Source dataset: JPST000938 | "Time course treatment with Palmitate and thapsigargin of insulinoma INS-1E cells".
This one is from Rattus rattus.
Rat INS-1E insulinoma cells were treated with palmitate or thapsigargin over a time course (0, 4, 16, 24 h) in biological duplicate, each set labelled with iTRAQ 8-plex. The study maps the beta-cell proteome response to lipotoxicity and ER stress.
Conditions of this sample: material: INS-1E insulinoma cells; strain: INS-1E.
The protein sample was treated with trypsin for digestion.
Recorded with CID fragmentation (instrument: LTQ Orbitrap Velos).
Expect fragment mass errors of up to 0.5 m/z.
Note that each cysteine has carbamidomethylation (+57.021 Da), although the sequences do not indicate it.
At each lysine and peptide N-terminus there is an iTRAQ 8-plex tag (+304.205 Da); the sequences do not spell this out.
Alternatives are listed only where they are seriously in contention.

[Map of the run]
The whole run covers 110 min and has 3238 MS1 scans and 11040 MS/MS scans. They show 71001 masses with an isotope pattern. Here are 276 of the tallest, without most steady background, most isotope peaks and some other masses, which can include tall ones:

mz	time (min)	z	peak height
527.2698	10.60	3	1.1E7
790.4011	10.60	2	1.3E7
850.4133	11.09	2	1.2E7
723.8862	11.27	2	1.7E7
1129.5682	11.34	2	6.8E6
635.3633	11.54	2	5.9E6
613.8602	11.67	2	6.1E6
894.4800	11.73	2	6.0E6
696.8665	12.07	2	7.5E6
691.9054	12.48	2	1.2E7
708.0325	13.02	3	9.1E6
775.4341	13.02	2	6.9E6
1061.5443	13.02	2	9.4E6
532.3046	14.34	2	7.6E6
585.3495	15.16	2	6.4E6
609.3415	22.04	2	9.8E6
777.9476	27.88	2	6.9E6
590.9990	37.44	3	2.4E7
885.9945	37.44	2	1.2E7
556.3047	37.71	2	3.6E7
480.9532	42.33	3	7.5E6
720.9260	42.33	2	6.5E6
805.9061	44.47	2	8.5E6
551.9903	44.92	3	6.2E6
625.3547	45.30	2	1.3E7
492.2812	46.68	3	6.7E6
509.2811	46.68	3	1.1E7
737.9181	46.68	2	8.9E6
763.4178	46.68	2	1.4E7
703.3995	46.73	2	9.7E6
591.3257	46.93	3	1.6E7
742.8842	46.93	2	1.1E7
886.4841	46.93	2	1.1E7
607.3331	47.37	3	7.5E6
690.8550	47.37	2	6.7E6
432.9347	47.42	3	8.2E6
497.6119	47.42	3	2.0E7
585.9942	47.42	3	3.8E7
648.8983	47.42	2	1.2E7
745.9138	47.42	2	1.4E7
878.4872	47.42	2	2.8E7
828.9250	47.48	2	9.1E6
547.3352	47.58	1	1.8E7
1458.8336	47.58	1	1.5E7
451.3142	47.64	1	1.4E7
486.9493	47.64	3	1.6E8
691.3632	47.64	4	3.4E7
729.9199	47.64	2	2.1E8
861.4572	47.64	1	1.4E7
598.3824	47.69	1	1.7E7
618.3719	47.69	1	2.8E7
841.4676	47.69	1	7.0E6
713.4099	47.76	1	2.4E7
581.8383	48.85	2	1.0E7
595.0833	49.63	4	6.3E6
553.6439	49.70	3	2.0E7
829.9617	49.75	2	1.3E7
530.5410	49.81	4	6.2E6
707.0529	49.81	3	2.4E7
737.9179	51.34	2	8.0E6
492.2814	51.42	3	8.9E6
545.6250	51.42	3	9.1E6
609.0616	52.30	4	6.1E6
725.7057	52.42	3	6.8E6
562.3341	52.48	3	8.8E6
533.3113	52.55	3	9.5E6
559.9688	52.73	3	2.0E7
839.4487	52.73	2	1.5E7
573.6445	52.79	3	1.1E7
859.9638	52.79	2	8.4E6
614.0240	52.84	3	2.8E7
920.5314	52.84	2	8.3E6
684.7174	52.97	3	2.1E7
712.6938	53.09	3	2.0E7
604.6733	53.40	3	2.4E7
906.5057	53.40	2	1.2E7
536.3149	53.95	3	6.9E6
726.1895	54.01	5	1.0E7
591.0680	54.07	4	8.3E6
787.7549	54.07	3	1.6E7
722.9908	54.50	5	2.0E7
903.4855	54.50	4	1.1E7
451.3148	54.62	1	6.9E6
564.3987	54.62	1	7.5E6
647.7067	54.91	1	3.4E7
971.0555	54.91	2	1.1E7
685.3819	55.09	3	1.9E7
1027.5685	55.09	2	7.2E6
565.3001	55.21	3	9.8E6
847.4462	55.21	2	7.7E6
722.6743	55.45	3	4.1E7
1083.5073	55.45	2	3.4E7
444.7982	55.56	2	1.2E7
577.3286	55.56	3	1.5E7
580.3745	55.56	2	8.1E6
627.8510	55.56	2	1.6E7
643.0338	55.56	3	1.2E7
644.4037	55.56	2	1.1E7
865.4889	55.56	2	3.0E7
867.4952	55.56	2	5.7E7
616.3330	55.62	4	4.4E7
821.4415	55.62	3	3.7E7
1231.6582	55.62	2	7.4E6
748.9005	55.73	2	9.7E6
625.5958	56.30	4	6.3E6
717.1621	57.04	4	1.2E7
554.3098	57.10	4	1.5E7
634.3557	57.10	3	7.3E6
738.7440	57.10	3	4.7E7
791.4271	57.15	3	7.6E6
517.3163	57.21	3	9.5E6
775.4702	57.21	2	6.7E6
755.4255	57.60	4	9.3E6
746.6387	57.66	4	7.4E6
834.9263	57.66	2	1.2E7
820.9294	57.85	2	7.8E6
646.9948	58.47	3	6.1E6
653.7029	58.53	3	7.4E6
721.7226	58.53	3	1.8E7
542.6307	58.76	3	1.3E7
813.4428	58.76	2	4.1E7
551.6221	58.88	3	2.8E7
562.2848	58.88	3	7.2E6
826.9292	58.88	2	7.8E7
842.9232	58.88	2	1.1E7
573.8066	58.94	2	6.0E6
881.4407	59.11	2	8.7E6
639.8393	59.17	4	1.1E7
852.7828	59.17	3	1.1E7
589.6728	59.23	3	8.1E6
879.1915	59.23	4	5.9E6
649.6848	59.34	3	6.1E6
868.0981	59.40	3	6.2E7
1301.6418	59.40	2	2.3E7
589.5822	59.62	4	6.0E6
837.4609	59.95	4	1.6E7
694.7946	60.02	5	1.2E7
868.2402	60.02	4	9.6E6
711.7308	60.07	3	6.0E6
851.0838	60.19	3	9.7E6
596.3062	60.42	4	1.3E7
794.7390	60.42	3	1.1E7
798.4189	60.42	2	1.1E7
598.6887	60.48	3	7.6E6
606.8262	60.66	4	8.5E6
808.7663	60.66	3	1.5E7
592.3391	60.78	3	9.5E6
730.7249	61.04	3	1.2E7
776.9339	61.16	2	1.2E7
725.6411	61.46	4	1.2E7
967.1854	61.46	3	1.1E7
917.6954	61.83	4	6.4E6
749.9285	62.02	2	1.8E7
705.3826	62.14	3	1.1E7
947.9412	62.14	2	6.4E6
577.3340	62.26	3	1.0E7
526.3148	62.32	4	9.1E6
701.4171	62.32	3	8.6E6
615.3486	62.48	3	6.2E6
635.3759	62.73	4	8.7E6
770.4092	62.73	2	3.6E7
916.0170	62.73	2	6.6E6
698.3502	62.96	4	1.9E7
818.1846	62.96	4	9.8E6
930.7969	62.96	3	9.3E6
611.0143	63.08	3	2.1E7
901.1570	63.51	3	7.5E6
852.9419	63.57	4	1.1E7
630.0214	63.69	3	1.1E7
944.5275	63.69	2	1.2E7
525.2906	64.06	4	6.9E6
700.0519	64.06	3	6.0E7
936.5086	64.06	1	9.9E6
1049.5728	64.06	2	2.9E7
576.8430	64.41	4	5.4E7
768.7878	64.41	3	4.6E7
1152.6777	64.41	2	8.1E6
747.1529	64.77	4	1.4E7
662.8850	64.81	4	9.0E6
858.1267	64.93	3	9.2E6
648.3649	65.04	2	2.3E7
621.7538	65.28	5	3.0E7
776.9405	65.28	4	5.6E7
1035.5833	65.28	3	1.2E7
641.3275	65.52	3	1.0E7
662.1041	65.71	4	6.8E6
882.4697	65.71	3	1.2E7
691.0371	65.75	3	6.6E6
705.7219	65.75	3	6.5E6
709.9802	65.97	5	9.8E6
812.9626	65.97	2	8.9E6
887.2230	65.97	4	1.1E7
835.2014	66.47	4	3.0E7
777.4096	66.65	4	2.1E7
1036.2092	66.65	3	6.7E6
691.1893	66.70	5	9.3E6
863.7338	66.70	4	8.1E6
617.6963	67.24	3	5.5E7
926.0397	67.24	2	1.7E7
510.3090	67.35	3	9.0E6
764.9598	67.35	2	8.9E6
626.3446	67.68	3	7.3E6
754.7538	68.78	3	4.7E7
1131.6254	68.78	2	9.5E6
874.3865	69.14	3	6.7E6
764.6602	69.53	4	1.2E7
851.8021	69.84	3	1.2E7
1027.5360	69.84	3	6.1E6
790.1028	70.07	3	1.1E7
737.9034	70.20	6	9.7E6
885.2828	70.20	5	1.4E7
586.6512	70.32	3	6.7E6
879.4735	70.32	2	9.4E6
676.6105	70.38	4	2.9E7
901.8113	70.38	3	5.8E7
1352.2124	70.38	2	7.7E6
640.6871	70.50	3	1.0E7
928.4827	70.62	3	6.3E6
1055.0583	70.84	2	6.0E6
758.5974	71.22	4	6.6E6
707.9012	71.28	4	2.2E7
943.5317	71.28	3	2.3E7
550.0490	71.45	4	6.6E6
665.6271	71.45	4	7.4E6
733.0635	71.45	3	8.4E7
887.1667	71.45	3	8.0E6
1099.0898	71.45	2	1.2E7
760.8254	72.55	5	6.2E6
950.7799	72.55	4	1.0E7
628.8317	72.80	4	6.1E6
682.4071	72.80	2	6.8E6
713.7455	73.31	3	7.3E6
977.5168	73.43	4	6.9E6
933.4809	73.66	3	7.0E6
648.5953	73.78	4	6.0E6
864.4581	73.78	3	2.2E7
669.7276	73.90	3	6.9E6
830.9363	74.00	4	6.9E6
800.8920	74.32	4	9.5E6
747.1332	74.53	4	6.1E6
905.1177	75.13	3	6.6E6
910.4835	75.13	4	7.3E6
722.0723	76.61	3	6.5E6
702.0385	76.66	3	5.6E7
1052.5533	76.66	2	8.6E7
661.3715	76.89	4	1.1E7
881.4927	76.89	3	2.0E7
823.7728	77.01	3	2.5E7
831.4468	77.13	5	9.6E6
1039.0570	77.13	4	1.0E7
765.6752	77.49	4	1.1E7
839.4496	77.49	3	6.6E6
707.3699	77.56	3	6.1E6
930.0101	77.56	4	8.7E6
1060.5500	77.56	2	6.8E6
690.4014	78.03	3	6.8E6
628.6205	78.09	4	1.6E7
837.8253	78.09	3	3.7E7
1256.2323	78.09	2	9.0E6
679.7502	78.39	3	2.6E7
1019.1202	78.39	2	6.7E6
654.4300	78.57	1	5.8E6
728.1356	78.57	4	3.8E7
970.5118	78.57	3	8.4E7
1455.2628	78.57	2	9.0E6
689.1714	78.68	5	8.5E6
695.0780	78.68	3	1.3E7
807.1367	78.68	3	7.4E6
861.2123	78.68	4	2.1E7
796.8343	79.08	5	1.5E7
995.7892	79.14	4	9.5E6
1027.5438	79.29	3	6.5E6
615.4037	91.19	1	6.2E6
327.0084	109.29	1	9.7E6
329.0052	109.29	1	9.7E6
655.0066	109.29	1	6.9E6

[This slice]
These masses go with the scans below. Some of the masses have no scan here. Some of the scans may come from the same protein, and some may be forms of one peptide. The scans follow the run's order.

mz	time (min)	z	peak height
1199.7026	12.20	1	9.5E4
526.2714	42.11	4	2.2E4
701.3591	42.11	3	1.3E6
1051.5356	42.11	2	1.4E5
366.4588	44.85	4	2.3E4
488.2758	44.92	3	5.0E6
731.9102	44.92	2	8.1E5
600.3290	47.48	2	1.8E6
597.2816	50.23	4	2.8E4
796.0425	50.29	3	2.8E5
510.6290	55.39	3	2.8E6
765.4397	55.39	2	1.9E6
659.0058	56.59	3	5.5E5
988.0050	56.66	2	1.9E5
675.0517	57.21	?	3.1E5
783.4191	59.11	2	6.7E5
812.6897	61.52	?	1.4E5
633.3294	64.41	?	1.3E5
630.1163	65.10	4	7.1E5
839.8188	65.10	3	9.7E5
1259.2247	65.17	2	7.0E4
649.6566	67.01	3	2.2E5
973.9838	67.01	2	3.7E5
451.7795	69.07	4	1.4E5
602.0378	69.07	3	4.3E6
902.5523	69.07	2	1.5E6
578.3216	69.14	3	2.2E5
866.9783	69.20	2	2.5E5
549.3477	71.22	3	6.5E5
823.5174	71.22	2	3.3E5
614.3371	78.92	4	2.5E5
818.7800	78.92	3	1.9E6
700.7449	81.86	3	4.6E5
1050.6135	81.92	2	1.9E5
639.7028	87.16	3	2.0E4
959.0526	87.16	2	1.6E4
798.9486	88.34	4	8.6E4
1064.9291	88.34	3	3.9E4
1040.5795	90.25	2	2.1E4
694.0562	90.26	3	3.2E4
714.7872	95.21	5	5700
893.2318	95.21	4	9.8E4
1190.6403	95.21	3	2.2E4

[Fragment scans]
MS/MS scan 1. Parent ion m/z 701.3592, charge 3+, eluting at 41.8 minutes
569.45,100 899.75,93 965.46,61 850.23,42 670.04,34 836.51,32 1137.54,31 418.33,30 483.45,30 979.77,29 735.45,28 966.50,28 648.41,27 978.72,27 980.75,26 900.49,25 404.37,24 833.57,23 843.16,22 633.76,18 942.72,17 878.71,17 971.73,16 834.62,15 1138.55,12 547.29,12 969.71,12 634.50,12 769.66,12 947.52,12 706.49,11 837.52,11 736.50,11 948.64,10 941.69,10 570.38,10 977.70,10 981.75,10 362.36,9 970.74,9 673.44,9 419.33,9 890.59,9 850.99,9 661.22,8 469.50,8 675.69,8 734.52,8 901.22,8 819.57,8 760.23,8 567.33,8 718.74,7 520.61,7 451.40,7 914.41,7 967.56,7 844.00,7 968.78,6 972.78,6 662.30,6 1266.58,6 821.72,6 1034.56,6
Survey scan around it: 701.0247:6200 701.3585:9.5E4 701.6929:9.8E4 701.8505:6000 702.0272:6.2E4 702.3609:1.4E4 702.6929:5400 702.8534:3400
Peak labels:
418.33	y4
547.29	y5
648.41	y6
735.45	y7
836.51	y8
965.46	y9
1137.54	y11
1266.58	y12
850.23	y15^2+
404.37	b1
567.33	b2
362.36	b3^2+
843.16	b12^2+
878.71	b13^2+
706.49	b3-17
819.57	b4-17
769.66	b11-18^2+
483.45	y9^2+ or b5^2+
569.45	y11^2+ or b7^2+
633.76	y12^2+ or b8^2+
947.52	y9-18 or b5-18
419.33	y4 M+1
736.50	y7 M+1
837.52	y8 M+1
966.50	y9 M+1
1138.55	y11 M+1
Best match: VYRIEGDETSTEAATR 99%

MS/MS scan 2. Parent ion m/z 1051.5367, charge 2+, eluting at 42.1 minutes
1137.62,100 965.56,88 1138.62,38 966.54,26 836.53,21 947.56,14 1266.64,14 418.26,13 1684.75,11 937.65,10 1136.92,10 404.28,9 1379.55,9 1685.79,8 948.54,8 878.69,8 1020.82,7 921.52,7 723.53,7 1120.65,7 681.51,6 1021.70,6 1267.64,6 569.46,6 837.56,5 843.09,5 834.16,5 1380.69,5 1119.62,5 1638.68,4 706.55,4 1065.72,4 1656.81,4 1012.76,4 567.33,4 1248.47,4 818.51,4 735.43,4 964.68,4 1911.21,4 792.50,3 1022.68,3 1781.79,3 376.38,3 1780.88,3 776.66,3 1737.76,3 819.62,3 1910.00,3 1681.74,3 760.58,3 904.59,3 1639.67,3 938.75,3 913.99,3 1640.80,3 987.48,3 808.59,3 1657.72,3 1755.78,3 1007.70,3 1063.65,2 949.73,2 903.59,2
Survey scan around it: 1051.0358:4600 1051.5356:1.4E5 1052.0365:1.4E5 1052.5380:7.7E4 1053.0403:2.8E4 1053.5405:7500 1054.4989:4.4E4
The same neutral mass as scan 1, in a different charge state and at about the same time. Shared peaks include scan 1's b1, b2, b13^2+, y4 and y7.
Peak labels:
418.26	y4
735.43	y7
569.46	y11^2+
1379.55	y13
404.28	b1
567.33	b2
723.53	b3
1684.75	b12
1755.78	b13
878.69	b13^2+
1681.74	y15-17
706.55	b3-17
947.56	b5-18
1120.65	b7-17
1737.76	b13-18
1910.00	b15-18
376.38	a1
808.59	a4
937.65	a5
1656.81	a12
836.53	b4 or y8
965.56	y9 or b5
1137.62	y11 or b7
1266.64	y12 or b8
1380.69	y13 M+1
1685.79	b12 M+1
Best match: VYRIEGDETSTEAATR 99%

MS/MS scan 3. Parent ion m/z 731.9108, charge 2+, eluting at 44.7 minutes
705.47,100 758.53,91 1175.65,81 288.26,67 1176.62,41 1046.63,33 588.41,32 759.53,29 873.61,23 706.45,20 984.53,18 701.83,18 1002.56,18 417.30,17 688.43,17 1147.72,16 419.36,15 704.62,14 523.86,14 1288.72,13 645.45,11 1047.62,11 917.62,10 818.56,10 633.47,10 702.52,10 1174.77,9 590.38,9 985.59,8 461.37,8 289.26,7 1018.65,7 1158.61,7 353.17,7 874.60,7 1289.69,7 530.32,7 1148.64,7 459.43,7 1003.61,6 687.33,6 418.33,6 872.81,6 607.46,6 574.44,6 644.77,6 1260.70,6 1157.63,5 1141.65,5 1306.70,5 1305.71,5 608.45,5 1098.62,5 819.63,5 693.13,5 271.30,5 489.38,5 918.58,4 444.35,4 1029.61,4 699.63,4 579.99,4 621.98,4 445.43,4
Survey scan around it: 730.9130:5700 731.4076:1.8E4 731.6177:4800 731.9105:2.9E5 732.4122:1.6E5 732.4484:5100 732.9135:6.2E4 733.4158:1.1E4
Peak labels:
288.26	y2
417.30	y3
645.45	y5
758.53	y6
873.61	y7
1002.56	y8
461.37	b1
590.38	b2
705.47	b3
818.56	b4
917.62	b5
1046.63	b6
523.86	b6^2+
1175.65	b7
588.41	b7^2+
1288.72	b8
271.30	y2-17
984.53	y8-18
687.33	b3-18
688.43	b3-17
1029.61	b6-17
1157.63	b7-18
1158.61	b7-17
1018.65	a6
1147.72	a7
418.33	y3 M+1
706.45	b3 M+1
759.53	y6 M+1
819.63	b4 M+1
874.60	y7 M+1
918.58	b5 M+1
1003.61	y8 M+1
1047.62	b6 M+1
1176.62	b7 M+1
1289.69	b8 M+1
Best match: REDLVEEIR 99%

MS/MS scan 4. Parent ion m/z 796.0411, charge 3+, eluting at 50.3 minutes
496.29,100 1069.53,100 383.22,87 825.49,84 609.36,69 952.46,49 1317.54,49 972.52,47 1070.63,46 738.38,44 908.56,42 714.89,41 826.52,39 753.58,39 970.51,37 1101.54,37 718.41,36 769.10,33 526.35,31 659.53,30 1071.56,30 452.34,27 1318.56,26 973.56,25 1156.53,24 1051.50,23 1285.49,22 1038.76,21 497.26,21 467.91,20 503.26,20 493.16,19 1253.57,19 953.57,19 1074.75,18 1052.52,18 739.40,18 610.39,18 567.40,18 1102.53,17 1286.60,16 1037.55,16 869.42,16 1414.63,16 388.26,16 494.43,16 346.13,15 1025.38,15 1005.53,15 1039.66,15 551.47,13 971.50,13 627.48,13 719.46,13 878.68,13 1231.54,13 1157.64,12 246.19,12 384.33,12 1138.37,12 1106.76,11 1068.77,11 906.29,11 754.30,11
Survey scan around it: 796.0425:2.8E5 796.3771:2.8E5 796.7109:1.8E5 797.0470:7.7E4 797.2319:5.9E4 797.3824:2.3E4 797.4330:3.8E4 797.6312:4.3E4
Peak labels:
246.19	y2
383.22	y3
496.29	y4
609.36	y5
738.38	y6
825.49	y7
972.52	y8
1101.54	y9
551.47	y9^2+
1317.54	y11
659.53	y11^2+
452.34	b1
567.40	b2
869.42	b5
970.51	b6
1069.53	b7
1156.53	b8
1285.49	b9
1414.63	b10
1106.76	b17^2+
952.46	b6-18
1051.50	b7-18
384.33	y3 M+1
497.26	y4 M+1
610.39	y5 M+1
739.40	y6 M+1
826.52	y7 M+1
953.57	b6-18 M+1
971.50	b6 M+1
973.56	y8 M+1
1070.63	b7 M+1
1102.53	y9 M+1
1157.64	b8 M+1
1286.60	b9 M+1
1318.56	y11 M+1
Best match: M(+15.99)DTNSTVSEEM(+15.99)SEIIHAR 99%

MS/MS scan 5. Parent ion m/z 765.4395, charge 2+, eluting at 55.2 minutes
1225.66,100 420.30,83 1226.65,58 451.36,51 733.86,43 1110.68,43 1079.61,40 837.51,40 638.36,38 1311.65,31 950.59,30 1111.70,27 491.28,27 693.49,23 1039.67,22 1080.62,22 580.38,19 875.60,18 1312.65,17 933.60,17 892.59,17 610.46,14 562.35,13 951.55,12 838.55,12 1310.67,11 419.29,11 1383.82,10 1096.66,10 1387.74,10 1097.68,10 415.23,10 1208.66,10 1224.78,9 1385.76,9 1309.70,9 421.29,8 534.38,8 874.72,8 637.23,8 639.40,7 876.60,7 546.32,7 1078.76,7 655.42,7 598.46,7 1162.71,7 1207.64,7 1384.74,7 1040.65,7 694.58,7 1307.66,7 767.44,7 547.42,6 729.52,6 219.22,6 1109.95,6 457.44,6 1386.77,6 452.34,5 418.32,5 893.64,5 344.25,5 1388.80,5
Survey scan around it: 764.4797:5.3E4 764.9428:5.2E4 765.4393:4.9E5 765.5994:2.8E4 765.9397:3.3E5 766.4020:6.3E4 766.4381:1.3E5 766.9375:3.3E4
Peak labels:
451.36	y1
580.38	y2
693.49	y3
892.59	y5
1039.67	y6
1110.68	y7
420.30	b1
491.28	b2
638.36	b3
837.51	b5
950.59	b6
1079.61	b7
562.35	y2-18
875.60	y5-17
933.60	b6-17
610.46	a3
421.29	b1 M+1
452.34	y1 M+1
639.40	b3 M+1
694.58	y3 M+1
838.55	b5 M+1
876.60	y5-17 M+1
893.64	y5 M+1
951.55	b6 M+1
1040.65	y6 M+1
1080.62	b7 M+1
1111.70	y7 M+1
Best match: DAFQALEK 99%

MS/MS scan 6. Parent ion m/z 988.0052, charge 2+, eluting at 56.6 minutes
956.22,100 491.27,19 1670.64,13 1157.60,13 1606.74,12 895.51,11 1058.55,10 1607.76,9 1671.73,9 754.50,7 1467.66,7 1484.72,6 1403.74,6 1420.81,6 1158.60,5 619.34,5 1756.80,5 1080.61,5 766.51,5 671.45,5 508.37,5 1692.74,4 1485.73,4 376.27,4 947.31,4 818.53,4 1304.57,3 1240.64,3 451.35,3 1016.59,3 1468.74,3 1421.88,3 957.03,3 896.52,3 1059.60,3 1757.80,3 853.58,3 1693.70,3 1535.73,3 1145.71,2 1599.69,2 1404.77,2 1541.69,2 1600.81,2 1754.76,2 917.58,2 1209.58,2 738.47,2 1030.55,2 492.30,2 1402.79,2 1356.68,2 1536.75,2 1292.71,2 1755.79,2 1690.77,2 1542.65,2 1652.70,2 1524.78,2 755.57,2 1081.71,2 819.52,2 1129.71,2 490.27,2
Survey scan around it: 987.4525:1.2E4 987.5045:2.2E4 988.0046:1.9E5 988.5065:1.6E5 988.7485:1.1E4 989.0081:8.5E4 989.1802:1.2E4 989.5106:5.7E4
Peak labels:
451.35	y1
508.37	y2
671.45	y3
818.53	y4
917.58	y5
1080.61	y6
1209.58	y7
1356.68	y8
1484.72	y9
1599.69	y10
376.27	b1
491.27	b2
619.34	b3
766.51	b4
895.51	b5
1058.55	b6
1157.60	b7
1304.57	b8
1467.66	b9
1524.78	b10
738.47	a4
1030.55	a6
492.30	b2 M+1
819.52	y4 M+1
896.52	b5 M+1
1059.60	b6 M+1
1081.71	y6 M+1
1158.60	b7 M+1
1468.74	b9 M+1
1485.73	y9 M+1
1600.81	y10 M+1
Best match: ADQFEYVM(+15.99)YGK 99%

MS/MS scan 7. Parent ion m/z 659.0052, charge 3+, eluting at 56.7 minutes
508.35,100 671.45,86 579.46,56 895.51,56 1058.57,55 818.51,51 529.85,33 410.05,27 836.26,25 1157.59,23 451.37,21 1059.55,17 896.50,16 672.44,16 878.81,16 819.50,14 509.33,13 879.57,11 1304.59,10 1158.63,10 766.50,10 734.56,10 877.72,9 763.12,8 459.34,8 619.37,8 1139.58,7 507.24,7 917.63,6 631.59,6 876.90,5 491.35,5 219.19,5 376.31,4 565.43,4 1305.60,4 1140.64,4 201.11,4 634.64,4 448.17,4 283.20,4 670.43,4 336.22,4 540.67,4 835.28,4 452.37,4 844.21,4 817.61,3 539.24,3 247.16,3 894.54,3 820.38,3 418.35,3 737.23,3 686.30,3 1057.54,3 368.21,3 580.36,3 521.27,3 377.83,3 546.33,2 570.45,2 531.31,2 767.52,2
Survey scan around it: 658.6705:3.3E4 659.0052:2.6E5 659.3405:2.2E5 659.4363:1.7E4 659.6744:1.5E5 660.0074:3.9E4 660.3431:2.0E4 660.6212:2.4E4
The same neutral mass as scan 6, at another charge and at about the same time. The peaks in common include that scan's b6, b7, b8, y1, y2, y3, y4 and y5.
Peak labels:
451.37	y1
508.35	y2
671.45	y3
336.22	y3^2+
818.51	y4
410.05	y4^2+
917.63	y5
459.34	y5^2+
376.31	b1
619.37	b3
766.50	b4
895.51	b5
1058.57	b6
529.85	b6^2+
1157.59	b7
579.46	b7^2+
1304.59	b8
734.56	b9^2+
763.12	b10^2+
1139.58	b7-18
570.45	b7-18^2+
452.37	y1 M+1
509.33	y2 M+1
672.44	y3 M+1
767.52	b4 M+1
819.50	y4 M+1
896.50	b5 M+1
1059.55	b6 M+1
1158.63	b7 M+1
1305.60	b8 M+1
Best match: ADQFEYVM(+15.99)YGK 99%

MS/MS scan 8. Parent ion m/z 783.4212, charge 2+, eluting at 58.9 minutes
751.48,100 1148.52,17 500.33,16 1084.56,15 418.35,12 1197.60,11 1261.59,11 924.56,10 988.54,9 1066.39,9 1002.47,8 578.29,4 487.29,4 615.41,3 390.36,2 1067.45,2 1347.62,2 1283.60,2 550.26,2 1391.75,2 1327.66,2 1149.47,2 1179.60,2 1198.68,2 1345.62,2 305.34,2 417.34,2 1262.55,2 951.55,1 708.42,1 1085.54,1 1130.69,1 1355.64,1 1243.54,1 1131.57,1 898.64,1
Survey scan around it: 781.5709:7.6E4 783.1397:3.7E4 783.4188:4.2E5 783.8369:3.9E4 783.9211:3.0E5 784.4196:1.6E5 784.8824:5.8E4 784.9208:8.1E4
Peak labels:
500.33	y4
615.41	y5
988.54	y8
1148.52	y9
418.35	b1
578.29	b2
951.55	b5
1066.39	b6
1179.60	b7
1391.75	b9
390.36	a1
1067.45	b6 M+1
1149.47	y9 M+1
Best match: ICPM(+15.99)EDILVR 99%

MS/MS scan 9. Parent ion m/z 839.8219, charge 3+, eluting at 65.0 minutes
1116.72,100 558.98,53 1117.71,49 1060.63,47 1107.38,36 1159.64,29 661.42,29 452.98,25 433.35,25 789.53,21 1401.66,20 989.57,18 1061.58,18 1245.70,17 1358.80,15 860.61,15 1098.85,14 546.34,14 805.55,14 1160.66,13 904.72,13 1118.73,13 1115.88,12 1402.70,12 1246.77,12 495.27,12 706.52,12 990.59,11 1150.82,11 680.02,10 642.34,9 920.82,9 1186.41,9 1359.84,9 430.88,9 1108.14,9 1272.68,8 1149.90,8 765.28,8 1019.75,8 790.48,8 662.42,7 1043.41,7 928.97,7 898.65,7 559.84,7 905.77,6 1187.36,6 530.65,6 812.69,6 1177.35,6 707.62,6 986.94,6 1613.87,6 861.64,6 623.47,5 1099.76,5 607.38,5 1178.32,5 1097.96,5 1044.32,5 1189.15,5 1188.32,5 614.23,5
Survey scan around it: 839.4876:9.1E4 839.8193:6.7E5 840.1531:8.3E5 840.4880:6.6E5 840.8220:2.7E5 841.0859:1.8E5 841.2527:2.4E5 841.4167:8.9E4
Peak labels:
607.38	y2
706.52	y3
805.55	y4
904.72	y5
452.98	y5^2+
1019.75	y6
1116.72	y7
558.98	y7^2+
1245.70	y8
623.47	y8^2+
1358.80	y9
680.02	y9^2+
765.28	y11^2+
928.97	y14^2+
986.94	y15^2+
433.35	b1
546.34	b2
661.42	b3
789.53	b4
860.61	b5
430.88	b5^2+
989.57	b6
1060.63	b7
1159.64	b8
1272.68	b9
1401.66	b10
1613.87	b12
1098.85	y7-18
662.42	b3 M+1
707.62	y3 M+1
790.48	b4 M+1
861.64	b5 M+1
905.77	y5 M+1
990.59	b6 M+1
1061.58	b7 M+1
1117.71	y7 M+1
1160.66	b8 M+1
1246.77	y8 M+1
1359.84	y9 M+1
1402.70	b10 M+1
Best match: QLDQAEAVLEPDVVVKR 99%

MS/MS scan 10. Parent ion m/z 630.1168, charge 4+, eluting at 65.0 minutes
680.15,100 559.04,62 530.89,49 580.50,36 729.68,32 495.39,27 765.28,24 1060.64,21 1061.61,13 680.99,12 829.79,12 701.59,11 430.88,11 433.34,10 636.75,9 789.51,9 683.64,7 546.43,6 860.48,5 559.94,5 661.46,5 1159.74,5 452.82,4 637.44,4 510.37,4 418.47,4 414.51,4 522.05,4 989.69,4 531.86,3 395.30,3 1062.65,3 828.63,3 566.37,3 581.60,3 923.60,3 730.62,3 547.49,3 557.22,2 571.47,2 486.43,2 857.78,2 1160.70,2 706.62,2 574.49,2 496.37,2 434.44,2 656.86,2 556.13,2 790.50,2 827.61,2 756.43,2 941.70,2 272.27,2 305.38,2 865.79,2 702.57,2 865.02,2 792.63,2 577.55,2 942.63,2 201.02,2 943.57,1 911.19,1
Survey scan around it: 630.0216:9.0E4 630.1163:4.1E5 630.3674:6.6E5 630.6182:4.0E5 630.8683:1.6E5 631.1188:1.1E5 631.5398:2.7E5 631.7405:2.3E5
The same neutral mass as scan 9, in a different charge state and at about the same time. Recurring here: scan 9's b5^2+, b6, b7, b8, y3, y7^2+, y9^2+ and y11^2+.
Peak labels:
706.62	y3
559.04	y7^2+
680.15	y9^2+
729.68	y10^2+
765.28	y11^2+
829.79	y12^2+
433.34	b1
546.43	b2
661.46	b3
789.51	b4
860.48	b5
430.88	b5^2+
989.69	b6
495.39	b6^2+
1060.64	b7
530.89	b7^2+
1159.74	b8
580.50	b8^2+
636.75	b9^2+
701.59	b10^2+
434.44	b1 M+1
547.49	b2 M+1
790.50	b4 M+1
1061.61	b7 M+1
1160.70	b8 M+1
Best match: QLDQAEAVLEPDVVVKR 99%

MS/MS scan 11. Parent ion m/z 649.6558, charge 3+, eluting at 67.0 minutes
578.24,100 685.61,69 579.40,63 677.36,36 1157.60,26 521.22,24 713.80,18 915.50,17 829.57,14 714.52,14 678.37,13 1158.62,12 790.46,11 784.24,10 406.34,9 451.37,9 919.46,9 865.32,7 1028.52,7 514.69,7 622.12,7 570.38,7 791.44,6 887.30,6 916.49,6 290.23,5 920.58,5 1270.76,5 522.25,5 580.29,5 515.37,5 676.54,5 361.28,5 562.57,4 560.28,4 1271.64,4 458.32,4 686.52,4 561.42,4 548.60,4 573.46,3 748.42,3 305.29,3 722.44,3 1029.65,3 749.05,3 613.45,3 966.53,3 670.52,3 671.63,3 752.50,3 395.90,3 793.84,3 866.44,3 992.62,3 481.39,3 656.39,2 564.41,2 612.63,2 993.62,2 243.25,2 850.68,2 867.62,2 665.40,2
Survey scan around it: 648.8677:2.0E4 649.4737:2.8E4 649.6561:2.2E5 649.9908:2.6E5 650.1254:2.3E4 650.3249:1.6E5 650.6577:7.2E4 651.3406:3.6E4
Peak labels:
290.23	y2
361.28	y3
521.22	y4
578.24	y5
677.36	y6
790.46	y7
395.90	y7^2+
919.46	y8
406.34	b1
656.39	b3
915.50	b5
1028.52	b6
1157.60	b7
1270.76	b8
685.61	b9^2+
713.80	b10^2+
829.57	b12^2+
560.28	y5-18
451.37	y8-18^2+
522.25	y4 M+1
678.37	y6 M+1
791.44	y7 M+1
916.49	b5 M+1
920.58	y8 M+1
1029.65	b6 M+1
1158.62	b7 M+1
1271.64	b8 M+1
Best match: TSYGW(+15.99)IEIVGCADR 85%

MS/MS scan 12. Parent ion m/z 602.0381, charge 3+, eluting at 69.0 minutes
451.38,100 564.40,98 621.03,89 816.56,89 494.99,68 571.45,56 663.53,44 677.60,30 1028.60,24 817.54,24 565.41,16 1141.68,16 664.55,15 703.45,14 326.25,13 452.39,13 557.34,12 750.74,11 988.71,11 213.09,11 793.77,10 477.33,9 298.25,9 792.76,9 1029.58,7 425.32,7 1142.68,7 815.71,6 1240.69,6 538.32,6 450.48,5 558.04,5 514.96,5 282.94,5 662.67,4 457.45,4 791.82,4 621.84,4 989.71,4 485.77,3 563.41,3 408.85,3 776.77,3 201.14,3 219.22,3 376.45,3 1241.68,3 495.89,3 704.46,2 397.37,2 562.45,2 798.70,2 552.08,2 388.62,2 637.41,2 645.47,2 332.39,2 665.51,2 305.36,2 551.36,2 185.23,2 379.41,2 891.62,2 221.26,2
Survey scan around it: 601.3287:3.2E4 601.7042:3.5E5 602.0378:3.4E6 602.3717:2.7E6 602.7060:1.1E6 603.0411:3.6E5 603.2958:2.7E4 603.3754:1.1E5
Peak labels:
451.38	y1
564.40	y2
282.94	y2^2+
663.53	y3
891.62	y5
988.71	y6
494.99	y6^2+
376.45	b1
477.33	b2
703.45	b4
816.56	b5
408.85	b5^2+
457.45	b6^2+
1028.60	b7
514.96	b7^2+
1141.68	b8
571.45	b8^2+
1240.69	b9
621.03	b9^2+
677.60	b10^2+
645.47	y3-18
557.34	b3-17
562.45	b8-18^2+
452.39	y1 M+1
565.41	y2 M+1
704.46	b4 M+1
817.54	b5 M+1
989.71	y6 M+1
1029.58	b7 M+1
1142.68	b8 M+1
1241.68	b9 M+1
Best match: ATPEIPDIVLK 99%

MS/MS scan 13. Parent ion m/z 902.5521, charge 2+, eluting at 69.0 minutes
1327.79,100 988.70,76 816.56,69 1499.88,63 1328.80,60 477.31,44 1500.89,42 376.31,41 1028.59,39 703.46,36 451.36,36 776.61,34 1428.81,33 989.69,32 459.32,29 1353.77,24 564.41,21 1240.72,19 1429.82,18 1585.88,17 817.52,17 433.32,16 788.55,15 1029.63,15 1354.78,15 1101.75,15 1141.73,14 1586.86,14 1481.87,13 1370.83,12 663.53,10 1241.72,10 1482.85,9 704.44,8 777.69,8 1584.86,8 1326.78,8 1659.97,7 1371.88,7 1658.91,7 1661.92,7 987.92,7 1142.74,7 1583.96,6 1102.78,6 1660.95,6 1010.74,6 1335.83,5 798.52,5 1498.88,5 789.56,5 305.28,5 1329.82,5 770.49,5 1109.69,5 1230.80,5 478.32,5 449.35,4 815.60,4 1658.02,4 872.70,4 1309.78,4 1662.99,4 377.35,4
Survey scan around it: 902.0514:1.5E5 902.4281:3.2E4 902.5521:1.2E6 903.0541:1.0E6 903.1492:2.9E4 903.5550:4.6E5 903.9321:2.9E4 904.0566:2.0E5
Same neutral mass as scan 12, in a different charge state and at about the same time. The peaks in common include scan 12's b5, b7, b8, b9, y1, y2, y3 and y6.
Peak labels:
451.36	y1
564.41	y2
663.53	y3
776.61	y4
988.70	y6
1101.75	y7
1230.80	y8
1327.79	y9
1428.81	y10
376.31	b1
477.31	b2
703.46	b4
816.56	b5
1028.59	b7
1141.73	b8
1240.72	b9
1353.77	b10
433.32	y1-18
1309.78	y9-18
459.32	b2-18
798.52	b5-18
1335.83	b10-18
449.35	a2
788.55	a5
377.35	b1 M+1
478.32	b2 M+1
704.44	b4 M+1
777.69	y4 M+1
817.52	b5 M+1
989.69	y6 M+1
1029.63	b7 M+1
1102.78	y7 M+1
1142.74	b8 M+1
1241.72	b9 M+1
1328.80	y9 M+1
1354.78	b10 M+1
1429.82	y10 M+1
Best match: ATPEIPDIVLK 99%

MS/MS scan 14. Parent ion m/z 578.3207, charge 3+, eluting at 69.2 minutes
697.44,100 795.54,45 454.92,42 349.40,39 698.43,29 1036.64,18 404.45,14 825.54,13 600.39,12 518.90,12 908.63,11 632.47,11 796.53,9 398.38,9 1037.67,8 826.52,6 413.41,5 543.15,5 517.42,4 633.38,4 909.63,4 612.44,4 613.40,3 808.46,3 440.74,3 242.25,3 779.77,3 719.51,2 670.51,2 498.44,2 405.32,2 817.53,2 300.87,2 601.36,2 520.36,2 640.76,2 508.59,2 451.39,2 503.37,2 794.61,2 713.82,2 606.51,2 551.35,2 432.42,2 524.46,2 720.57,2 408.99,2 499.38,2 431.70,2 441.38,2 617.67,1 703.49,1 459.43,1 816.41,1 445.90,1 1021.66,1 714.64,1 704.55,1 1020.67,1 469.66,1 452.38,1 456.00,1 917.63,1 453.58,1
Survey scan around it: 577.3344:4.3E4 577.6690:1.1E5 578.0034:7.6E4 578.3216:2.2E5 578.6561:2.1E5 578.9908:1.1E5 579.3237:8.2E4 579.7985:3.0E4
Peak labels:
600.39	y5
300.87	y5^2+
697.44	y6
349.40	y6^2+
825.54	y7
413.41	y7^2+
517.42	b2
632.47	b3
795.54	b4
398.38	b4^2+
908.63	b5
454.92	b5^2+
1036.64	b6
518.90	b6^2+
808.46	y7-17
404.45	b1 or y7-18^2+
601.36	y5 M+1
633.38	b3 M+1
698.43	y6 M+1
796.53	b4 M+1
826.52	y7 M+1
909.63	b5 M+1
1037.67	b6 M+1
Best match: VLDYIQPPAQER 99%

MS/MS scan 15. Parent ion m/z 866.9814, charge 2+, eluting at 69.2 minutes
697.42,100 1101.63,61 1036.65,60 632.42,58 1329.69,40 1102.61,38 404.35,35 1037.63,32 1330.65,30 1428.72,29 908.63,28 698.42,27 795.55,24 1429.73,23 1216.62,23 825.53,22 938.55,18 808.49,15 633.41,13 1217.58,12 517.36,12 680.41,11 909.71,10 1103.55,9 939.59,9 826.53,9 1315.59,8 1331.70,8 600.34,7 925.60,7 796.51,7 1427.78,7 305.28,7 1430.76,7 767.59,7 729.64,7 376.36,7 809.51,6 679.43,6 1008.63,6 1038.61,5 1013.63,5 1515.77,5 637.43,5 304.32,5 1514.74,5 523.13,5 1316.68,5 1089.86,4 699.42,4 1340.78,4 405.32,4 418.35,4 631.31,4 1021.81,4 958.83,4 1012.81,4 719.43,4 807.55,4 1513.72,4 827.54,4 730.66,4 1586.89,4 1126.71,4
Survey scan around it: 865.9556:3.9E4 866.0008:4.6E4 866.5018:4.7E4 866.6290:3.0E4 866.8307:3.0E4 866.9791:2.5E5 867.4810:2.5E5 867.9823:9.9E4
The same neutral mass as scan 14, at another charge and at about the same time. Shared peaks include that scan's b2, b3, b4, b5, b6, y5, y6 and y7.
Peak labels:
304.32	y2
600.34	y5
697.42	y6
825.53	y7
938.55	y8
1101.63	y9
1216.62	y10
1329.69	y11
404.35	b1
517.36	b2
632.42	b3
795.55	b4
908.63	b5
1036.65	b6
679.43	y6-18
680.41	y6-17
807.55	y7-18
808.49	y7-17
376.36	a1
767.59	a4
1008.63	a6
405.32	b1 M+1
633.41	b3 M+1
698.42	y6 M+1
796.51	b4 M+1
809.51	y7-17 M+1
826.53	y7 M+1
909.71	b5 M+1
939.59	y8 M+1
1037.63	b6 M+1
1102.61	y9 M+1
1217.58	y10 M+1
1330.65	y11 M+1
Best match: VLDYIQPPAQER 99%

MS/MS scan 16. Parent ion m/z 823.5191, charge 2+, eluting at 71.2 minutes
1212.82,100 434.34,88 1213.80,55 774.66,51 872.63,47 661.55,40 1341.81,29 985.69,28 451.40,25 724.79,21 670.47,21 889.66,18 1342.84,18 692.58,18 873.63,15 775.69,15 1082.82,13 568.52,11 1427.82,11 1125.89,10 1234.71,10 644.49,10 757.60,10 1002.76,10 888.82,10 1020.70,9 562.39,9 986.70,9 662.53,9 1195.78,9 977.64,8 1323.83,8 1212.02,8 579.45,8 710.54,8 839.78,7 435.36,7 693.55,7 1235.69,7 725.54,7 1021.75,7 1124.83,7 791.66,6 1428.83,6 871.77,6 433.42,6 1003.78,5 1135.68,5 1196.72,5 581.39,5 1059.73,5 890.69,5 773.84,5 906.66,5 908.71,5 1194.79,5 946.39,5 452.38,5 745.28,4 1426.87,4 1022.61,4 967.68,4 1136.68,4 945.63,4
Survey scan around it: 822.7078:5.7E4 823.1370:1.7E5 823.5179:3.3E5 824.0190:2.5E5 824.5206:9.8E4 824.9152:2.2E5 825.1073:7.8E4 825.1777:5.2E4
Peak labels:
451.40	y1
661.55	y3
774.66	y4
889.66	y5
1002.76	y6
1212.82	y8
434.34	b1
644.49	b3
757.60	b4
872.63	b5
985.69	b6
1082.82	b7
1195.78	b8
433.42	y1-18
871.77	y5-18
1194.79	y8-18
967.68	b6-18
435.36	b1 M+1
452.38	y1 M+1
662.53	y3 M+1
775.69	y4 M+1
873.63	b5 M+1
890.69	y5 M+1
986.70	b6 M+1
1003.78	y6 M+1
1196.72	b8 M+1
1213.80	y8 M+1
Best match: EPILDLPLK 99%

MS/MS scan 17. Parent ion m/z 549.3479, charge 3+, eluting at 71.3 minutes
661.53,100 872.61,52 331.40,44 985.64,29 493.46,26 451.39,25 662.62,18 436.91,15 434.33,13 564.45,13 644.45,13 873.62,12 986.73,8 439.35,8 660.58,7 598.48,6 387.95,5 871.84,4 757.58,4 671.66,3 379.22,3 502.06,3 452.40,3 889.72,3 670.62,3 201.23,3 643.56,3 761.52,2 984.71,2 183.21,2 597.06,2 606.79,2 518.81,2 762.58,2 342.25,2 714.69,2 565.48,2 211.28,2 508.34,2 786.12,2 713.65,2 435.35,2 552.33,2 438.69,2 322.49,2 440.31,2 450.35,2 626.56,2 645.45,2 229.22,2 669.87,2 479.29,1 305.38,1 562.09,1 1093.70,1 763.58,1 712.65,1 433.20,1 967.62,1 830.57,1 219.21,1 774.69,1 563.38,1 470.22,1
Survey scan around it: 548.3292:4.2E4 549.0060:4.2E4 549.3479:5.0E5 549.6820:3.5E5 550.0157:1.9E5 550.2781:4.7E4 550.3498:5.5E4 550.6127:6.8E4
Same neutral mass as scan 16, at another charge and at about the same time. Shared peaks include scan 16's b1, b3, b4, b5, b6, y1, y3 and y5.
Peak labels:
451.39	y1
564.45	y2
661.53	y3
331.40	y3^2+
387.95	y4^2+
889.72	y5
502.06	y6^2+
434.33	b1
644.45	b3
757.58	b4
872.61	b5
985.64	b6
643.56	y3-18
984.71	y6-18
435.35	b1 M+1
452.40	y1 M+1
565.48	y2 M+1
645.45	b3 M+1
662.62	y3 M+1
873.62	b5 M+1
986.73	b6 M+1
Best match: EPILDLPLK 99%

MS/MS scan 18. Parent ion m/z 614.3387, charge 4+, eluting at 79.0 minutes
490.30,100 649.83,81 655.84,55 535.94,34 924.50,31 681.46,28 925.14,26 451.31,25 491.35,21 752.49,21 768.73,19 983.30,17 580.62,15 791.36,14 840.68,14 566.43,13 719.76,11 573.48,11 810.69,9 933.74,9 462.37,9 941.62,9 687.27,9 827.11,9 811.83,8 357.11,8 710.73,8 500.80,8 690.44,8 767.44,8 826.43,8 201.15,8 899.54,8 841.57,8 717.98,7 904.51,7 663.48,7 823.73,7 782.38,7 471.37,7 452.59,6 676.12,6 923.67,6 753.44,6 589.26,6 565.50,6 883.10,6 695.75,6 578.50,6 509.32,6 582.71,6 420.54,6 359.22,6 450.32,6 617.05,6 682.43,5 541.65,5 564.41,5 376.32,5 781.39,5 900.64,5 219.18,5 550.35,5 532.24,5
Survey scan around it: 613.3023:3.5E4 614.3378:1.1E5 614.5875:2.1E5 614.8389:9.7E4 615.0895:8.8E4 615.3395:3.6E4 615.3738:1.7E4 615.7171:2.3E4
Peak labels:
490.30	y4
589.26	y5
690.44	y6
676.12	y11^2+
719.76	y12^2+
791.36	b5
904.51	b6
687.27	b10^2+
768.73	b11^2+
826.43	b12^2+
883.10	b13^2+
933.74	b14^2+
983.30	b15^2+
924.50	b14-18^2+
491.35	y4 M+1
Best match: DQGGELLSLRYDLTVPFAR 99%

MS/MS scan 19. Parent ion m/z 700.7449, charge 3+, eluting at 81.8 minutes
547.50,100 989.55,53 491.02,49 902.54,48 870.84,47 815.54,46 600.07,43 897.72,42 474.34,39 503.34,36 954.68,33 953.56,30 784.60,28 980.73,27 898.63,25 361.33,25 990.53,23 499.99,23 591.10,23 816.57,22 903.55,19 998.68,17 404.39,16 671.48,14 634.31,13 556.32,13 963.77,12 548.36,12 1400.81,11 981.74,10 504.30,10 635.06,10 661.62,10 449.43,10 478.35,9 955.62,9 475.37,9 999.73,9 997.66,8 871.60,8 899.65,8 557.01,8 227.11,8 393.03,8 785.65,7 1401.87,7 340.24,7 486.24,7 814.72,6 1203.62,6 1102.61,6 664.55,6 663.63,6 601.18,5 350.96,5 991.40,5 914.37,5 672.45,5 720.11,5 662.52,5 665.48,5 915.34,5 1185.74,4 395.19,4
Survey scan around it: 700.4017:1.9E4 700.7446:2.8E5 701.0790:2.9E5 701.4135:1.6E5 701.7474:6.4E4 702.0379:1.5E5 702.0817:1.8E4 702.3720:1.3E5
Peak labels:
361.33	y3
474.34	y4
350.96	y6^2+
815.54	y7
902.54	y8
989.55	y9
1102.61	y10
1203.62	y11
404.39	b1
503.34	b2
671.48	b4
784.60	b5
897.72	b6
449.43	b6^2+
998.68	b7
499.99	b7^2+
556.32	b8^2+
600.07	b9^2+
1400.81	b11
870.84	b14^2+
914.37	b15^2+
963.77	b16^2+
1185.74	y11-18
980.73	b7-18
547.50	b8-18^2+
591.10	b9-18^2+
954.68	b16-18^2+
504.30	b2 M+1
672.45	b4 M+1
785.65	b5 M+1
816.57	y7 M+1
898.63	b6 M+1
903.55	y8 M+1
981.74	b7-18 M+1
990.53	y9 M+1
999.73	b7 M+1
1401.87	b11 M+1
Best match: VVPALITLSSDPEISVR 99%

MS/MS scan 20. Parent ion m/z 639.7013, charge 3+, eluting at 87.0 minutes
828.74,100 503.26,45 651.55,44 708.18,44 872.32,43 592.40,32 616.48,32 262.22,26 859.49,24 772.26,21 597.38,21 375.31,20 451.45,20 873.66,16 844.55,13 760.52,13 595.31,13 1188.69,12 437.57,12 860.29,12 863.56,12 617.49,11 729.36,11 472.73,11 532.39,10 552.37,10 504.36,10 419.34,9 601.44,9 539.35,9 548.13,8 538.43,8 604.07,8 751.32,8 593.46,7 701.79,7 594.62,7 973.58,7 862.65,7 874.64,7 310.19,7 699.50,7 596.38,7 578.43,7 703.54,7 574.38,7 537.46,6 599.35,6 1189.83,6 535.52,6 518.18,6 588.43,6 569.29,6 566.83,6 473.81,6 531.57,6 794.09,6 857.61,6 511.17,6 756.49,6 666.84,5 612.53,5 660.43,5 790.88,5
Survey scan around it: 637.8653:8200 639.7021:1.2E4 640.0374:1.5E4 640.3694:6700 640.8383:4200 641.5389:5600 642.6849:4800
Peak labels:
262.22	y2
375.31	y3
503.26	y4
616.48	y5
844.55	y7
973.58	y8
756.49	y14^2+
592.40	b3
760.52	b5
873.66	b6
437.57	b6^2+
472.73	b7^2+
537.46	b8^2+
1188.69	b9
595.31	b9^2+
651.55	b10^2+
708.18	b11^2+
772.26	b12^2+
828.74	b13^2+
872.32	b14^2+
599.35	y5-17
574.38	b3-18
504.36	y4 M+1
593.46	b3 M+1
617.49	y5 M+1
874.64	b6 M+1
1189.83	b9 M+1
Best match: TSVPALAEDILQLSR 99%

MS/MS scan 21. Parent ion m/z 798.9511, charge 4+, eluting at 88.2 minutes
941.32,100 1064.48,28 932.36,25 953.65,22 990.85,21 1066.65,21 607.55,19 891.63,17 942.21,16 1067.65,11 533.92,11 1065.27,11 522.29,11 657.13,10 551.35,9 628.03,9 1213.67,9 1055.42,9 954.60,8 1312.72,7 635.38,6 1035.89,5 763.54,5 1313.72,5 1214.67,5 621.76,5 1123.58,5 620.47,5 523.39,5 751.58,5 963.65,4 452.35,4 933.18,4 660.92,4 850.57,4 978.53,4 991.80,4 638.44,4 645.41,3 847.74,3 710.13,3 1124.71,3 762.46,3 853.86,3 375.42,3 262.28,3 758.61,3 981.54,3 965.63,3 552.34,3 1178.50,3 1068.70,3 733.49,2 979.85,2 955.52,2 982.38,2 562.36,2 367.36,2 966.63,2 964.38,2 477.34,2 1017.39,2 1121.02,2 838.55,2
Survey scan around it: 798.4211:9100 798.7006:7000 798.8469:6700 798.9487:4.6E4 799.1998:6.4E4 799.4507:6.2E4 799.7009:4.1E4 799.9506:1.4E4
Peak labels:
522.29	y4
635.38	y5
763.54	y6
850.57	y7
965.63	y8
1123.58	y10
562.36	y10^2+
941.32	y14^2+
628.03	y14^3+
990.85	y15^2+
452.35	b1
551.35	b2
638.44	b3
751.58	b4
838.55	b5
953.65	b6
1213.67	b8
607.55	b8^2+
1312.72	b9
657.13	b9^2+
620.47	b3-18
733.49	b4-18
533.92	y9^2+ or b7^2+
1064.48	y16^2+ or b14^2+
1066.65	b7 or y9
552.34	b2 M+1
954.60	b6 M+1
966.63	y8 M+1
1124.71	y10 M+1
1214.67	b8 M+1
1313.72	b9 M+1
Best match: FVSISDLFVPKDLGTDSQIFISR 99%

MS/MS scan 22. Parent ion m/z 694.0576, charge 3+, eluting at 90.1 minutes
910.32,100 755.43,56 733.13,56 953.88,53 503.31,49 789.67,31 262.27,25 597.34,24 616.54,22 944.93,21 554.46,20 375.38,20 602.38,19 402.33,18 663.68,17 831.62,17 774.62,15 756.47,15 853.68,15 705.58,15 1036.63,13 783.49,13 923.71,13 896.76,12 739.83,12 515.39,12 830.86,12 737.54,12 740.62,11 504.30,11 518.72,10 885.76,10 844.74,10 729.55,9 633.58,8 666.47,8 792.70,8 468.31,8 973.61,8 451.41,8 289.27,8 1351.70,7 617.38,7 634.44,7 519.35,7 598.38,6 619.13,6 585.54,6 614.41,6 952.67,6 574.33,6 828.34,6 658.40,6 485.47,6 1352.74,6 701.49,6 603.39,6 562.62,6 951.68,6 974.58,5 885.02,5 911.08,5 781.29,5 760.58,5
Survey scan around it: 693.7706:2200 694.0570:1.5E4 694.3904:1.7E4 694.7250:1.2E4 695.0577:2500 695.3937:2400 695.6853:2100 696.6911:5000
Relative to scan 20, this peptide measures about 163.07 Da heavier. Recurring here: scan 20's y2, y3, y4, y5 and y8. Shifted by that mass, divided by the ion's charge: scan 20's b3 to 755.43 (b4 here), b5 to 923.71 (b6 here), b6 to 1036.63 (b7 here), b7^2+ to 554.46 (b8^2+ here), b8^2+ to 619.13 (b9^2+ here).
Peak labels:
262.27	y2
375.38	y3
503.31	y4
616.54	y5
729.55	y6
973.61	y8
663.68	y12^2+
468.31	b1
755.43	b4
923.71	b6
1036.63	b7
554.46	b8^2+
619.13	b9^2+
1351.70	b10
733.13	b11^2+
789.67	b12^2+
853.68	b13^2+
910.32	b14^2+
953.88	b15^2+
485.47	y4-18
737.54	b4-18
844.74	y7 or b13-18^2+
504.30	y4 M+1
617.38	y5 M+1
974.58	y8 M+1
1352.74	b10 M+1
Best match: YTSVPALAEDILQLSR 99%

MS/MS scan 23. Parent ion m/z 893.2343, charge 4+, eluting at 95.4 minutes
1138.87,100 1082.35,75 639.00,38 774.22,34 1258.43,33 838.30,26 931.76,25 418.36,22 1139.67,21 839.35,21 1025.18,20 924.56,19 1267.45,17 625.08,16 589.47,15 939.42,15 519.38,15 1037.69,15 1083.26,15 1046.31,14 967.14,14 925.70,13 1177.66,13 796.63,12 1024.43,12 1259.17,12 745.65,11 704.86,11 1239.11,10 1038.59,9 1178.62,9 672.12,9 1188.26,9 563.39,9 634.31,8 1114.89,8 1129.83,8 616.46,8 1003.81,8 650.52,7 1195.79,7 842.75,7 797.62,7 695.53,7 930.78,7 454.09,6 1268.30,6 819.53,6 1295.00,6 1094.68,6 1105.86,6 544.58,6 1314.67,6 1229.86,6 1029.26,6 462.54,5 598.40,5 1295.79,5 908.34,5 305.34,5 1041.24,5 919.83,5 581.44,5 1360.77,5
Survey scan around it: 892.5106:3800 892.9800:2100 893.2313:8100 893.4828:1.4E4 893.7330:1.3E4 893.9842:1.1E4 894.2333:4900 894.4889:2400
Peak labels:
563.39	y5
634.31	y6
672.12	y9^2+
745.65	y10^2+
774.22	y11^2+
931.76	y14^2+
967.14	y15^2+
1024.43	y16^2+
1082.35	y17^2+
1138.87	y18^2+
1239.11	y20^2+
1267.45	y21^2+
418.36	b1
796.63	b4
924.56	b5
1037.69	b6
519.38	b6^2+
1094.68	b7
1295.00	b9
1041.24	b17^2+
1114.89	b18^2+
305.34	y2-17
616.46	y6-18
1129.83	y18-18^2+
1229.86	y20-18^2+
1258.43	y21-18^2+
650.52	b3-18
1003.81	b16-18^2+
1105.86	b18-18^2+
1177.66	b8-18 or y8-18
1188.26	y19^2+ or b19^2+
797.62	b4 M+1
925.70	b5 M+1
1038.59	b6 M+1
Best match: ISYQQLGTVLDDASVEGFFEKAGAIFR 99%

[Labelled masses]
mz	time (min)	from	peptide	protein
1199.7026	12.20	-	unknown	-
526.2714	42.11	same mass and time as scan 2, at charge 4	VYRIEGDETSTEAATR	Polr2h
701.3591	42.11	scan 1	VYRIEGDETSTEAATR	Polr2h
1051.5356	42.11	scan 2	VYRIEGDETSTEAATR	Polr2h
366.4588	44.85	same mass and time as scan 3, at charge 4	REDLVEEIR	Hars1
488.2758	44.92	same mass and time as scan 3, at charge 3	REDLVEEIR	Hars1
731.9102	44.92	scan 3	REDLVEEIR	Hars1
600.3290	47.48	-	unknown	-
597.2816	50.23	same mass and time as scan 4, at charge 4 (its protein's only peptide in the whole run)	M(+15.99)DTNSTVSEEM(+15.99)SEIIHAR	Orc3 (rests on one peptide)
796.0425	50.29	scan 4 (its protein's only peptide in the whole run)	M(+15.99)DTNSTVSEEM(+15.99)SEIIHAR	Orc3 (rests on one peptide)
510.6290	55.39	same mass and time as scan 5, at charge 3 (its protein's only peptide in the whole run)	DAFQALEK	Twf1 (rests on one peptide)
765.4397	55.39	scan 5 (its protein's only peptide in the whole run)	DAFQALEK	Twf1 (rests on one peptide)
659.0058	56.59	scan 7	ADQFEYVM(+15.99)YGK	Polr2h
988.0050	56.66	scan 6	ADQFEYVM(+15.99)YGK	Polr2h
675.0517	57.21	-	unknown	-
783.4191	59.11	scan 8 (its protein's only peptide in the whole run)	ICPM(+15.99)EDILVR	Ncapg2 (rests on one peptide)
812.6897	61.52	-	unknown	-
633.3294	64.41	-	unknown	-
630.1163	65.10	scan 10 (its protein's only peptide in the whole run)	QLDQAEAVLEPDVVVKR	Ratsg2 (rests on one peptide)
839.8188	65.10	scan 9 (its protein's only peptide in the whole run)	QLDQAEAVLEPDVVVKR	Ratsg2 (rests on one peptide)
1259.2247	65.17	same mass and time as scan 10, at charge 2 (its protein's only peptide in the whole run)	QLDQAEAVLEPDVVVKR	Ratsg2 (rests on one peptide)
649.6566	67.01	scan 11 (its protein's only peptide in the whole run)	TSYGW(+15.99)IEIVGCADR	Gars1 (rests on one peptide)
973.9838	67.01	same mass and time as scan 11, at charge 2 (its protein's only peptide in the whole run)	TSYGW(+15.99)IEIVGCADR	Gars1 (rests on one peptide)
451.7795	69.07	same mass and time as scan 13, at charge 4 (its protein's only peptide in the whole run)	ATPEIPDIVLK	Mia3 (rests on one peptide)
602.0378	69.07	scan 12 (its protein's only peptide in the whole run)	ATPEIPDIVLK	Mia3 (rests on one peptide)
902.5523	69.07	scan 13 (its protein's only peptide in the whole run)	ATPEIPDIVLK	Mia3 (rests on one peptide)
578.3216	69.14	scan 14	VLDYIQPPAQER	Rbm6
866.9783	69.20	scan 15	VLDYIQPPAQER	Rbm6
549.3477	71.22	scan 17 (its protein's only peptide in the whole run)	EPILDLPLK	Inpp5b (rests on one peptide)
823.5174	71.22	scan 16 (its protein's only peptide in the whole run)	EPILDLPLK	Inpp5b (rests on one peptide)
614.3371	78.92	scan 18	DQGGELLSLRYDLTVPFAR	Hars1
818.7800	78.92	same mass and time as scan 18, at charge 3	DQGGELLSLRYDLTVPFAR	Hars1
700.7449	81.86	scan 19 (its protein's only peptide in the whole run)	VVPALITLSSDPEISVR	Relch (rests on one peptide)
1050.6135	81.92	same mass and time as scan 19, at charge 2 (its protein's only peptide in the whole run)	VVPALITLSSDPEISVR	Relch (rests on one peptide)
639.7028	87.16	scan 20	TSVPALAEDILQLSR	Miga2
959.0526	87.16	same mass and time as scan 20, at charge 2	TSVPALAEDILQLSR	Miga2
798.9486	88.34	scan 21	FVSISDLFVPKDLGTDSQIFISR	Gdi2
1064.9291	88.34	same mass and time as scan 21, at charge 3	FVSISDLFVPKDLGTDSQIFISR	Gdi2
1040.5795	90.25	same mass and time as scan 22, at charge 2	YTSVPALAEDILQLSR	Miga2
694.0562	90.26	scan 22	YTSVPALAEDILQLSR	Miga2
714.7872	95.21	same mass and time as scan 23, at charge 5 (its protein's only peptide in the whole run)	ISYQQLGTVLDDASVEGFFEKAGAIFR	Pdcd11 (rests on one peptide)
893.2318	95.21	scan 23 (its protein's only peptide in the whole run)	ISYQQLGTVLDDASVEGFFEKAGAIFR	Pdcd11 (rests on one peptide)
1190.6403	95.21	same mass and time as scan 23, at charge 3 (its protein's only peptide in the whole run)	ISYQQLGTVLDDASVEGFFEKAGAIFR	Pdcd11 (rests on one peptide)

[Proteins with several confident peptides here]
- Scans 1, 2, 6 and 7: 2 peptides of RNA polymerase II, I and III subunit H (Polr2h, A0ABK0LLB2, Rattus norvegicus). These scans cover residues 85-111 of its 207 residues.
- Scans 3 and 18: 2 peptides of Histidine--tRNA ligase, cytoplasmic (Hars1, Q4QQV4, Rattus norvegicus). These scans cover residues 119-137 and 491-499 of its 508 residues.
- Scans 20 and 22: 2 peptides of Mitoguardin 2 (Miga2, A6JTY1, Rattus norvegicus). These scans cover residues 543-558 of its 593 residues.